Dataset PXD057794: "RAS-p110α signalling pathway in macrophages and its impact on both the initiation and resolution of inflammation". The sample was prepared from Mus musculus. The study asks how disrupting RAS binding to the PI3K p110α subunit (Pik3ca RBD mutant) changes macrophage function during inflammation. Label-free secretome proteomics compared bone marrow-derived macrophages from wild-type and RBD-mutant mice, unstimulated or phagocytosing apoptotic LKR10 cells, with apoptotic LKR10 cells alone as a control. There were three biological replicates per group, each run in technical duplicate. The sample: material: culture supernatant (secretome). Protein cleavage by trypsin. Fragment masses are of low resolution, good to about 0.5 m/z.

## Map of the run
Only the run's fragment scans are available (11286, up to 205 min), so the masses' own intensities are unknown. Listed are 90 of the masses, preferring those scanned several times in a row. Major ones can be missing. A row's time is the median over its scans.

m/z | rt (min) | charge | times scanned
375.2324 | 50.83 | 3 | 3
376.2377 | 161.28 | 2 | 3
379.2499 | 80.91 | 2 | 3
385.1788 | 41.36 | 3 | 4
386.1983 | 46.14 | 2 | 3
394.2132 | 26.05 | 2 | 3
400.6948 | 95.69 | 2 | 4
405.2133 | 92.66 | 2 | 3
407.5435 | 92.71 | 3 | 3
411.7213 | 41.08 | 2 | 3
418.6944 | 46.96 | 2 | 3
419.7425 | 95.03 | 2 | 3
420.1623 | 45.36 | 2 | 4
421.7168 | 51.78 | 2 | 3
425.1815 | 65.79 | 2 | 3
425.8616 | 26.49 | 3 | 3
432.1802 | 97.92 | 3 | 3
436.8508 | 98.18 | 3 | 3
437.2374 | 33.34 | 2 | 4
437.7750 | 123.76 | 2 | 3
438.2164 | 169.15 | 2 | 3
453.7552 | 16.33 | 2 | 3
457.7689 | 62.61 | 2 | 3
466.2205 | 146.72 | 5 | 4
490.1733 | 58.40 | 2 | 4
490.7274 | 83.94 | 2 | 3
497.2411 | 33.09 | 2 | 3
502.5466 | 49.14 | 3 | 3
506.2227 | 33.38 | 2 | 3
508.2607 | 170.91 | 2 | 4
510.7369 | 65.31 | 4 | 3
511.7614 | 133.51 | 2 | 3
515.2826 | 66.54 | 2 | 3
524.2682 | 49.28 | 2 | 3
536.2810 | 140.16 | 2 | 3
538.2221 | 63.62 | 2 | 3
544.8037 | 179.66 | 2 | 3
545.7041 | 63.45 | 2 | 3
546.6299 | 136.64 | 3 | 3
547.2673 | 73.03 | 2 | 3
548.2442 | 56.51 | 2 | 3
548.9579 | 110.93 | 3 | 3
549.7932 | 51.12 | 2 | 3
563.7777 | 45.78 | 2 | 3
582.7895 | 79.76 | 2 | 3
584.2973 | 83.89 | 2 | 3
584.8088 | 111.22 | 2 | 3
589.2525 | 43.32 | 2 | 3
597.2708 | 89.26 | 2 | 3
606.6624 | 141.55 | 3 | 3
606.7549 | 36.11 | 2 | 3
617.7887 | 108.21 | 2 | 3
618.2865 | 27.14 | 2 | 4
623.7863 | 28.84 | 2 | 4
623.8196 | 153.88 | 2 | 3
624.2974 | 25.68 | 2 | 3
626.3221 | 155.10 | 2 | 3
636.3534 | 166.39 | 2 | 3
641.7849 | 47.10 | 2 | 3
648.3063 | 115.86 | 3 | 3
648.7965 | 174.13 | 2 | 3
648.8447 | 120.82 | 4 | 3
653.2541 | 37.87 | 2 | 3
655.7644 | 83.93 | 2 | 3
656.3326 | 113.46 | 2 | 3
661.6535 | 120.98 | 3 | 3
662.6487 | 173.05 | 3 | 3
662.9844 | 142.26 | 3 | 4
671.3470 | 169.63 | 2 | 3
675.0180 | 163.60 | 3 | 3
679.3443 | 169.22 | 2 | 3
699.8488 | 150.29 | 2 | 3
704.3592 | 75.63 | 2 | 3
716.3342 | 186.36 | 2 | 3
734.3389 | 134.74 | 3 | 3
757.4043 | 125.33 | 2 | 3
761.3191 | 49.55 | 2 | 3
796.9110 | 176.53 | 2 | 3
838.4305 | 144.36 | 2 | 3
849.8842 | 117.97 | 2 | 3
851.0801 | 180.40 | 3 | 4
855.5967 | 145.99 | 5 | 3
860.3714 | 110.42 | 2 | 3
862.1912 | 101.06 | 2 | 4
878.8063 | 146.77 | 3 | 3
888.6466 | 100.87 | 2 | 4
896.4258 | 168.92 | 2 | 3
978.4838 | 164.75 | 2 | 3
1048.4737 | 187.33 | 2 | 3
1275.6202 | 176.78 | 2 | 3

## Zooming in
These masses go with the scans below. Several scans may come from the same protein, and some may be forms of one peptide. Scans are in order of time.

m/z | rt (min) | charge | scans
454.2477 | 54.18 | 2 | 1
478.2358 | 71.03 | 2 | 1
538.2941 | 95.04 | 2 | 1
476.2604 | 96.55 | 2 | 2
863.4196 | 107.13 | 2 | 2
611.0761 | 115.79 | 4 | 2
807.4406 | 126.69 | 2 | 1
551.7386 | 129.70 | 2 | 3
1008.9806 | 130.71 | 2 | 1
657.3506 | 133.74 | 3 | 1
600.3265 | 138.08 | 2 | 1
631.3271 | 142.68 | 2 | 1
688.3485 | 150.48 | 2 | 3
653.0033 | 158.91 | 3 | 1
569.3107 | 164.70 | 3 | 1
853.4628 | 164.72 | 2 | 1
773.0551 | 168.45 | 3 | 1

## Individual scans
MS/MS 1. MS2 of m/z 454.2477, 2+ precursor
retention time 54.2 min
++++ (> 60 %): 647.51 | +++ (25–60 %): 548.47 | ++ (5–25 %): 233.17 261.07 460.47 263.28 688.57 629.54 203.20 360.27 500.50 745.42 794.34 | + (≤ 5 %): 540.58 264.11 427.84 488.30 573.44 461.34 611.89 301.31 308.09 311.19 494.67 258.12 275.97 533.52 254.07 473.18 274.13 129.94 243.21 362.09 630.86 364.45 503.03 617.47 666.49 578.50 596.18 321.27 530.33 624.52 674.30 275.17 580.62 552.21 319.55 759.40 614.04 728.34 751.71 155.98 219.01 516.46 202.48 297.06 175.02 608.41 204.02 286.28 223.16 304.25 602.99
Best match: LFVSEQGK - 0.99
From: Complement factor B (Cfb, P04186)
Peak annotations:
- 647.51: y6
- 548.47: y5
- 233.17: a2
- 261.07: b2
- 629.54: y6-H2O
- 360.27: b3
- 794.34: y7
- 243.21: b2-H2O
- 530.33: y5-H2O

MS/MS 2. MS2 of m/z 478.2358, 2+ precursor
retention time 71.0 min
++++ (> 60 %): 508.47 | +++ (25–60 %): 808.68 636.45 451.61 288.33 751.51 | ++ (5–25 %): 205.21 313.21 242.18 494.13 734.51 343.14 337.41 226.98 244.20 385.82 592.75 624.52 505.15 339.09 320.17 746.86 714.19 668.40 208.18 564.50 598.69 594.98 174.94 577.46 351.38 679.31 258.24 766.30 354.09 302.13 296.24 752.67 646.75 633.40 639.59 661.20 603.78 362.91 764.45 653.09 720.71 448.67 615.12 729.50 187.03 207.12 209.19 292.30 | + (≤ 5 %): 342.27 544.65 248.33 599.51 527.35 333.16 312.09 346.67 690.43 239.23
Best match: FGDQGYIR - 0.99
From: Cathepsin S (Ctss, O70370)
Peak annotations:
- 508.47: y4
- 808.68: y7
- 636.45: y5
- 288.33: y2
- 751.51: y6
- 205.21: b2
- 734.51: y6-NH3
- 320.17: b3
- 668.40: b6
- 302.13: b3-H2O
- 752.67: y6 isotope
- 764.45: b7-NH3
- 292.30: a3

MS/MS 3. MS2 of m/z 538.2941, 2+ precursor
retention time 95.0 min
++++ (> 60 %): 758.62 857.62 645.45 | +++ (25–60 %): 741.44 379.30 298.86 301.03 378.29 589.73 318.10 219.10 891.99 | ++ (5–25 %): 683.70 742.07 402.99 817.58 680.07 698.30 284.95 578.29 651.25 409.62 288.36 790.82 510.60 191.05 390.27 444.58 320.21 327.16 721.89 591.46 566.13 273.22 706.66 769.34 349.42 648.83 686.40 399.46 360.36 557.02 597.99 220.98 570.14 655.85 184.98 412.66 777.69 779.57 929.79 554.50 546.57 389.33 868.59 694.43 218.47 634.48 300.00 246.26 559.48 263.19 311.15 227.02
Best match: SMVIDNGIVK - 0.98
From: Peroxiredoxin-5, mitochondrial (Prdx5, P99029)
Peak annotations:
- 758.62: y7
- 857.62: y8
- 645.45: y6
- 318.10: b3
- 219.10: b2
- 191.05: a2
- 929.79: b9
- 546.57: b5
- 246.26: y2

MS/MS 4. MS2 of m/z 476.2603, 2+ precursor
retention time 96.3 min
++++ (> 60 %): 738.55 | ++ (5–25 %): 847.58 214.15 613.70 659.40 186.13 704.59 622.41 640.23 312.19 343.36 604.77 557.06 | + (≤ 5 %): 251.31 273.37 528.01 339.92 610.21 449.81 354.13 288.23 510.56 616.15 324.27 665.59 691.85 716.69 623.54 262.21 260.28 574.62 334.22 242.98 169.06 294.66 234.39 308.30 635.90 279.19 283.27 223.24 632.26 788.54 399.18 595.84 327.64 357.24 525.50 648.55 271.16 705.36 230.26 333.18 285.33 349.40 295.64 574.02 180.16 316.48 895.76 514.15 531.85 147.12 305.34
Best match: NVDISYLK - 0.90
From: Cathepsin B (Ctsb, P10605)
Peak annotations:
- 738.55: y6
- 214.15: b2
- 312.19: b3-NH3
- 260.28: y2
- 788.54: b7-NH3
- 147.12: y1

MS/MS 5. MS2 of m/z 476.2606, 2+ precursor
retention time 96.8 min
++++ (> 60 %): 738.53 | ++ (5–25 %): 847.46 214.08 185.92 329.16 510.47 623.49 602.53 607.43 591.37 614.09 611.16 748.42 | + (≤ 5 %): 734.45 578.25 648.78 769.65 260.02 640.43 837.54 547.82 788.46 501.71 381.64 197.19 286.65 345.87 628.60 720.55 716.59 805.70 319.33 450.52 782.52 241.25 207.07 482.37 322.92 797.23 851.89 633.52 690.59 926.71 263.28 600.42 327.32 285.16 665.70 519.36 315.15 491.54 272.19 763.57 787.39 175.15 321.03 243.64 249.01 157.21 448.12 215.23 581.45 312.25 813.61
Best match: NVDISYLK - 0.99
From: Cathepsin B (Ctsb, P10605)
Peak annotations:
- 738.53: y6
- 214.08: b2
- 185.92: a2
- 329.16: b3
- 510.47: y4
- 623.49: y5
- 837.54: y7
- 788.46: b7-NH3
- 197.19: b2-NH3
- 720.55: y6-H2O

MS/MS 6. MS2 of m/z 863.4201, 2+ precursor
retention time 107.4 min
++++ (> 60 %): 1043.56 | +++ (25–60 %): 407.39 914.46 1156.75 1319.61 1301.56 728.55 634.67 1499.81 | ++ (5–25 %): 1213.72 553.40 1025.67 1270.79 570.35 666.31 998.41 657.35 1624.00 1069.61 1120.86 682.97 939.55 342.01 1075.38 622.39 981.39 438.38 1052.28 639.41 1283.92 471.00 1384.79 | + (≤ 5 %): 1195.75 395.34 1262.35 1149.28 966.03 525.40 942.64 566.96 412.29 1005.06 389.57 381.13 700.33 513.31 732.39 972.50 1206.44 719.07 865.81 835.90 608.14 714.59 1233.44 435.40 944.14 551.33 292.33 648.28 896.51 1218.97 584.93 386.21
Best match: IIDNGGIEADASYPYK - 0.99
From: Cathepsin S (Ctss, O70370)
Peak annotations:
- 1043.56: y9
- 407.39: y3
- 914.46: y8
- 1156.75: y10
- 1319.61: b13
- 1301.56: b13-H2O
- 728.55: y6
- 1499.81: y14
- 1213.72: y11
- 553.40: b6-NH3 or y4-NH3
- 1025.67: y9-H2O
- 1270.79: y12
- 570.35: y4 or b6
- 666.31: b7-NH3
- 998.41: b10
- 657.35: y5
- 1069.61: b11
- 981.39: b10-NH3
- 438.38: b4-H2O
- 639.41: y5-H2O
- 1384.79: y13
- 1195.75: y11-H2O
- 513.31: b5
- 292.33: y2-H2O
- 896.51: y8-H2O

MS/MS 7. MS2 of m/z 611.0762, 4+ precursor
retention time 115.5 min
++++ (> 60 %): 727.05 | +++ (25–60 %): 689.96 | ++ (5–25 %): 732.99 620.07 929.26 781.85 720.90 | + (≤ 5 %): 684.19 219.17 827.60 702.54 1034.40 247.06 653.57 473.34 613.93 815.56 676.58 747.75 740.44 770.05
Best match: VFQPLPHENKPLTLSSYQTNK - 0.90
From: Cystatin-B (Cstb, Q62426)
Peak annotations:
- 689.96: y18 3+
- 620.07: y16 3+
- 929.26: y16 2+
- 781.85: y20 3+
- 219.17: a2
- 827.60: y7
- 1034.40: y18 2+
- 740.44: y6

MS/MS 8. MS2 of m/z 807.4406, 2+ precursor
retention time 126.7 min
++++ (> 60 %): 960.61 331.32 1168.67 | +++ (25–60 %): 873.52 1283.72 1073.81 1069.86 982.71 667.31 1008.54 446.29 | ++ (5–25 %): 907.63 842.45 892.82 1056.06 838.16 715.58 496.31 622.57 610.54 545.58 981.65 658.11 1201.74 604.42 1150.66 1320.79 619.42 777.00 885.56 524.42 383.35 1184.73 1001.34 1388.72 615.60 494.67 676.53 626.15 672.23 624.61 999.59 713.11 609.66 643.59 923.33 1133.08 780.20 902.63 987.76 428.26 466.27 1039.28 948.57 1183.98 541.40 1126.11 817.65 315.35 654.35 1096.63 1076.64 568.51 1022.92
Best match: LLDAQLSTGGIVDPSK - 0.99
From: Plectin (Plec, Q9QXS1)
Peak annotations:
- 960.61: y10
- 331.32: y3
- 1168.67: b12
- 873.52: y9
- 1283.72: b13
- 1073.81: y11
- 1069.86: b11
- 446.29: y4
- 842.45: b8
- 715.58: y7
- 545.58: y5
- 1201.74: y12
- 1150.66: b12-H2O
- 524.42: b5-NH3
- 1184.73: y12-NH3
- 428.26: y4-H2O or y9-H2O 2+
- 541.40: b5
- 654.35: b6

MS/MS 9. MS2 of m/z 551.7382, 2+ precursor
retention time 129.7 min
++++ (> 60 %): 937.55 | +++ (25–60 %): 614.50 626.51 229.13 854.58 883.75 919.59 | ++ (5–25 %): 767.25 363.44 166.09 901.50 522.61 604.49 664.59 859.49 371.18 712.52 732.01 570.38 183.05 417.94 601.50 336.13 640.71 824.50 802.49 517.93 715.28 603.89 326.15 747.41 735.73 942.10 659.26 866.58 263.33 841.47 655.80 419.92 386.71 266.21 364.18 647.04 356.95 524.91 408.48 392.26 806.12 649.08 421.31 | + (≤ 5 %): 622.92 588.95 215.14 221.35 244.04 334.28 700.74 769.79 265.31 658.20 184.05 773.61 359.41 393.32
Best match: GDQSTDYGIF - 0.99
From: Lysozyme C-2 (Lyz2, P08905)
Peak annotations:
- 937.55: b9
- 614.50: y5
- 919.59: b9-H2O
- 767.25: b7
- 166.09: y1
- 604.49: b6
- 371.18: b4-NH3
- 336.13: y3
- 824.50: b8
- 802.49: y7
- 715.28: y6

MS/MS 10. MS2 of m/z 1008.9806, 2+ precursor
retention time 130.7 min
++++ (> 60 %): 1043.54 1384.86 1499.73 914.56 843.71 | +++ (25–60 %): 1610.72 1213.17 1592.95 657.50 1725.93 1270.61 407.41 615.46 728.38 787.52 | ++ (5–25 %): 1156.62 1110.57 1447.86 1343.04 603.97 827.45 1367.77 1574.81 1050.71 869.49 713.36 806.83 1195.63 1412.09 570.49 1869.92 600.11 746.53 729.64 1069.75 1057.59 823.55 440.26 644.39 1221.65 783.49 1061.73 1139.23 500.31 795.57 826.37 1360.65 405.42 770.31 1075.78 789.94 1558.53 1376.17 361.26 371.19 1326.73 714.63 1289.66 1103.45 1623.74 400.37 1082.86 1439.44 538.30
Against scan 6, the neutral mass is about 291.12 Da heavier. The peaks in common include that scan's y5, y6, y8, y9, y10, y12, y13 and y14. Shifted by that mass: scan 6's b10 to 1289.66 (b12 here), b11 to 1360.65 (b13 here), b13 to 1610.72 (b15 here).
Best match: QYIIDNGGIEADASYPYK - 0.99
From: Cathepsin S (Ctss, O70370)
Peak annotations:
- 1043.54: y9
- 1384.86: y13
- 1499.73: y14
- 914.56: y8
- 843.71: y7
- 1610.72: b15
- 1592.95: b15-H2O
- 657.50: y5
- 1725.93: y16
- 1270.61: y12
- 407.41: y3
- 615.46: b5-H2O
- 728.38: y6
- 787.52: b7-NH3
- 1156.62: y10
- 1447.86: b14
- 1367.77: y13-NH3
- 806.83: y15 2+
- 1195.63: y11-H2O
- 570.49: y4
- 500.31: b4-H2O
- 826.37: y7-NH3
- 1360.65: b13
- 405.42: b3
- 1075.78: a10
- 1289.66: b12
- 1103.45: b10

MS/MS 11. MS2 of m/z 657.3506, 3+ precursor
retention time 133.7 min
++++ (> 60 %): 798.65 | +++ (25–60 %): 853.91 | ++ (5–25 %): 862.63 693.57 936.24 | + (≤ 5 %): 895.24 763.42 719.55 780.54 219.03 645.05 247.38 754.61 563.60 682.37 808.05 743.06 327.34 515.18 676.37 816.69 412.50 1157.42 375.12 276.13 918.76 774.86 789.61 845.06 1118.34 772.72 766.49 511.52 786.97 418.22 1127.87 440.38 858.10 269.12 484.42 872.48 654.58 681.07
Best match: VFQPLPHENKPLTLSSY - 0.99
From: Cystatin-B (Cstb, Q62426)
Peak annotations:
- 798.65: y14 2+
- 853.91: y15-H2O 2+ or y15-NH3 2+
- 862.63: y15 2+
- 693.57: y12 2+
- 936.24: y16 2+
- 895.24: b16 2+
- 780.54: y7
- 219.03: a2
- 247.38: b2
- 682.37: b6
- 808.05: b14 2+

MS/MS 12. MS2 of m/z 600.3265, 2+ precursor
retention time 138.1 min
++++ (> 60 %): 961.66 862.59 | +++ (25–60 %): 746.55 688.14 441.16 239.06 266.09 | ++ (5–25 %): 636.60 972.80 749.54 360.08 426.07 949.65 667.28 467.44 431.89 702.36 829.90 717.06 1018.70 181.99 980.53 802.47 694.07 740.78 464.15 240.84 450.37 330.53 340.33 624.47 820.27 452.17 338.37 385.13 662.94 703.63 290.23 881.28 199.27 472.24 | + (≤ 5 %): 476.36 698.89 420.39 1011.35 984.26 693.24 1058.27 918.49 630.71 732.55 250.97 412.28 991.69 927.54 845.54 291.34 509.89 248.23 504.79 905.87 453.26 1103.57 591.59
Best match: NLDHGVLLVGY - 0.99
From: Procathepsin L (Ctsl, P06797)
Peak annotations:
- 961.66: b9
- 862.59: b8
- 239.06: y2
- 636.60: b6
- 972.80: y9
- 749.54: b7
- 431.89: b8 2+
- 1018.70: b10
- 181.99: y1
- 338.37: y3
- 732.55: b7-NH3
- 845.54: b8-NH3
- 591.59: p-H2O 2+

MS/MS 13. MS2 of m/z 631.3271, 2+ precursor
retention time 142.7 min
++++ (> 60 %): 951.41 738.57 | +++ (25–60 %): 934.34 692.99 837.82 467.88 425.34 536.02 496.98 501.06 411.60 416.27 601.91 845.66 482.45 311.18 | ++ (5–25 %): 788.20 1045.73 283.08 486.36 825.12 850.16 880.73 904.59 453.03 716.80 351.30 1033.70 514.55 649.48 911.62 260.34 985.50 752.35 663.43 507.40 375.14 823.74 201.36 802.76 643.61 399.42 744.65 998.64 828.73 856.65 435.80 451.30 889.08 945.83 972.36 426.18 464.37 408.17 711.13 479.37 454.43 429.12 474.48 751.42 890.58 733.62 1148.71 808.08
Best match: FYNVDISYLK - 0.95
From: Cathepsin B (Ctsb, P10605)
Peak annotations:
- 951.41: y8
- 738.57: y6
- 837.82: y7
- 425.34: b3
- 311.18: b2
- 283.08: a2
- 260.34: y2
- 985.50: b8-NH3
- 752.35: b6
- 507.40: b4-NH3
- 426.18: b3 isotope
- 408.17: b3-NH3

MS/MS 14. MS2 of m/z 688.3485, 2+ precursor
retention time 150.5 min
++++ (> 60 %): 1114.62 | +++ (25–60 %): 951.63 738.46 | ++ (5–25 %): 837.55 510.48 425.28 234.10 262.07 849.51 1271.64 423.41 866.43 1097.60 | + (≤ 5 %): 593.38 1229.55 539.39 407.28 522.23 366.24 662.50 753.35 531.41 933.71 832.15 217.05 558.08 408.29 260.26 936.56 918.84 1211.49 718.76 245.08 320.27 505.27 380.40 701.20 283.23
Relative to scan 13, the neutral mass is about 114.04 Da heavier. Shared peaks include scan 13's y2, y6, y7 and y8. Moved by the same mass: scan 13's b2 to 425.28 (b3 here), b3 to 539.39 (b4 here), b6 to 866.43 (b7 here).
Best match: NFYNVDISYLK - 0.99
From: Cathepsin B (Ctsb, P10605)
Peak annotations:
- 1114.62: y9
- 951.63: y8
- 738.46: y6
- 837.55: y7
- 510.48: y4
- 425.28: b3
- 234.10: a2
- 262.07: b2
- 849.51: b7-NH3
- 423.41: y3
- 866.43: b7
- 1097.60: y9-NH3
- 1229.55: b10
- 539.39: b4
- 407.28: b3-H2O
- 522.23: b4-NH3
- 753.35: b6
- 933.71: y8-H2O
- 558.08: y9 2+
- 260.26: y2

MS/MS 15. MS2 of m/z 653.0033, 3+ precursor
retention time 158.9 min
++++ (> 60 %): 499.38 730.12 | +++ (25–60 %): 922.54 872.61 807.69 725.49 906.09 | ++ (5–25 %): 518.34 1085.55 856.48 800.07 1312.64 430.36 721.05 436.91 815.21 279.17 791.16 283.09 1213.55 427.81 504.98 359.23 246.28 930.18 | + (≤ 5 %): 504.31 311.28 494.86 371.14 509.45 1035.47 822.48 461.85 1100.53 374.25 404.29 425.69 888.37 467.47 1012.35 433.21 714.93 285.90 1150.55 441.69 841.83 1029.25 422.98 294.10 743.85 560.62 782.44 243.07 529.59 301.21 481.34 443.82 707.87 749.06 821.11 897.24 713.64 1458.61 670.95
Best match: KAEGIPEFYDYDVALVK - 0.99
From: Complement factor B (Cfb, P04186)
Peak annotations:
- 499.38: b5
- 730.12: y12 2+
- 922.54: y8
- 872.61: b8
- 807.69: y7
- 725.49: b7
- 906.09: b16 2+ or y16-H2O 2+
- 518.34: b9 2+
- 1085.55: y9
- 856.48: b15 2+
- 800.07: b14 2+
- 430.36: y4
- 721.05: y12-H2O 2+
- 436.91: b8 2+
- 815.21: y14 2+
- 427.81: b8-H2O 2+
- 359.23: y3
- 246.28: y2
- 311.28: b3-H2O
- 1035.47: b9
- 461.85: y8 2+
- 404.29: y7 2+
- 714.93: b12 2+
- 1150.55: b10
- 529.59: y5
- 301.21: a3
- 481.34: b5-H2O

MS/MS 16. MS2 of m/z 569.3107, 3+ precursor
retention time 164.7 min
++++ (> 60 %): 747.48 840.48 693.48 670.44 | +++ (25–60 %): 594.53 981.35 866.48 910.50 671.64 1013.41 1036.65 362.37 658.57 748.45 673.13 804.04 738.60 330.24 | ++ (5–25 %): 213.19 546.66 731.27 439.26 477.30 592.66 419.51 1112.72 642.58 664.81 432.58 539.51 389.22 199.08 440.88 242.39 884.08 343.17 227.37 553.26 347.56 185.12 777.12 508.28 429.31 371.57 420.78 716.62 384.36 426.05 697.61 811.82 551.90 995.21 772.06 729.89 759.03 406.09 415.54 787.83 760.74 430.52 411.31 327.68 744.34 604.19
Best match: VITDQIPVFVTMSQK - 0.99
From: Transmembrane glycoprotein NMB (Gpnmb, Q99P91)
Peak annotations:
- 747.48: y13 2+
- 840.48: y7
- 693.48: y6
- 670.44: b6
- 594.53: y5
- 866.48: b8
- 671.64: b6 isotope
- 1013.41: b9
- 1036.65: y9
- 362.37: y3
- 673.13: b12 2+
- 804.04: y14 2+
- 213.19: b2
- 1112.72: b10
- 185.12: a2
- 429.31: b4
- 420.78: y7 2+
- 716.62: b13 2+
- 384.36: b7 2+
- 411.31: b4-H2O

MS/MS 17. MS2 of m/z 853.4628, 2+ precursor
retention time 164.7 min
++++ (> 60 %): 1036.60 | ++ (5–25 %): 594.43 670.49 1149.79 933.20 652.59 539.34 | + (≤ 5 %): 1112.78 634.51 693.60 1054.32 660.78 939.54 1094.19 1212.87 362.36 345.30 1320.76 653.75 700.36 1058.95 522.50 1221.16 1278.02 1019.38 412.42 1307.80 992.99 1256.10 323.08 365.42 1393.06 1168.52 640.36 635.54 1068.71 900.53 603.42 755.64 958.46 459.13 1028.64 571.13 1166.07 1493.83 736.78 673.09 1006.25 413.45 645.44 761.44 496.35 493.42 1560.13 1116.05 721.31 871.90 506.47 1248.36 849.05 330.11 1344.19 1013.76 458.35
The same neutral mass as scan 16, in a different charge state and at about the same time. Recurring here: that scan's b6, b10, y3, y5, y6 and y9.
Best match: VITDQIPVFVTMSQK - 0.99
From: Transmembrane glycoprotein NMB (Gpnmb, Q99P91)
Peak annotations:
- 1036.60: y9
- 594.43: y5
- 670.49: b6
- 1149.79: y10
- 652.59: b6-H2O
- 539.34: b5-H2O
- 1112.78: b10
- 693.60: y6
- 939.54: y8
- 362.36: y3
- 345.30: y3-NH3
- 653.75: b6-H2O isotope
- 493.42: y4

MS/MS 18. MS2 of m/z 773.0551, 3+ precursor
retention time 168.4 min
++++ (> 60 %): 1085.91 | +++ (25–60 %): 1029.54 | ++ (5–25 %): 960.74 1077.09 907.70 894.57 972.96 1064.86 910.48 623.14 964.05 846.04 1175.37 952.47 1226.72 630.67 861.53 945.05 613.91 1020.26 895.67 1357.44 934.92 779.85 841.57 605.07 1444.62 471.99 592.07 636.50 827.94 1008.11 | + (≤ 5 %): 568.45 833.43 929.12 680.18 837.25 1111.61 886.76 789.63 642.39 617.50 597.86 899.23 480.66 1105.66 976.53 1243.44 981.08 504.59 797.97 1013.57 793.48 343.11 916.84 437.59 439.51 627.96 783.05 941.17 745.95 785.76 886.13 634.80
Best match: no confident match

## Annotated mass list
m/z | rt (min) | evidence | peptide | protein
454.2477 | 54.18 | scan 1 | LFVSEQGK | Cfb
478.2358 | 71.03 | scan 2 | FGDQGYIR | Ctss
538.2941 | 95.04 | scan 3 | SMVIDNGIVK | Prdx5
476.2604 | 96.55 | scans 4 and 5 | NVDISYLK | Ctsb
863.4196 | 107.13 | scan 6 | IIDNGGIEADASYPYK | Ctss
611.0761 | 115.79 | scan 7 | VFQPLPHENKPLTLSSYQTNK | Cstb
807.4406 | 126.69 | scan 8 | LLDAQLSTGGIVDPSK | Plec
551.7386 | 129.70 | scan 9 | GDQSTDYGIF | Lyz2
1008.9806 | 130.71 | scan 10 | QYIIDNGGIEADASYPYK | Ctss
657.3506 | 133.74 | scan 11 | VFQPLPHENKPLTLSSY | Cstb
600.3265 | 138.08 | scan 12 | NLDHGVLLVGY | Ctsl
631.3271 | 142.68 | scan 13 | FYNVDISYLK | Ctsb
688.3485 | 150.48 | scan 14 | NFYNVDISYLK | Ctsb
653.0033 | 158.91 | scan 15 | KAEGIPEFYDYDVALVK | Cfb
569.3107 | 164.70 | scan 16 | VITDQIPVFVTMSQK | Gpnmb
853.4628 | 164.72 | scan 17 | VITDQIPVFVTMSQK | Gpnmb
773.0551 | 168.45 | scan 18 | no label | -

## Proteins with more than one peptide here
- Scans 1 and 15: 2 peptides of Complement factor B (Cfb, P04186). These scans cover residues 562-578 and 628-635 of its 761 residues.
- Scans 2, 6 and 10: 3 peptides of Cathepsin S (Ctss, O70370). These scans cover residues 199-216 and 313-320 of its 340 residues.
- Scans 4, 5, 13 and 14: 3 peptides of Cathepsin B (Ctsb, P10605). These scans cover residues 46-56 of its 339 residues.
- Scans 7 and 11: 2 peptides of Cystatin-B (Cstb, Q62426). These scans cover residues 69-89 of its 98 residues.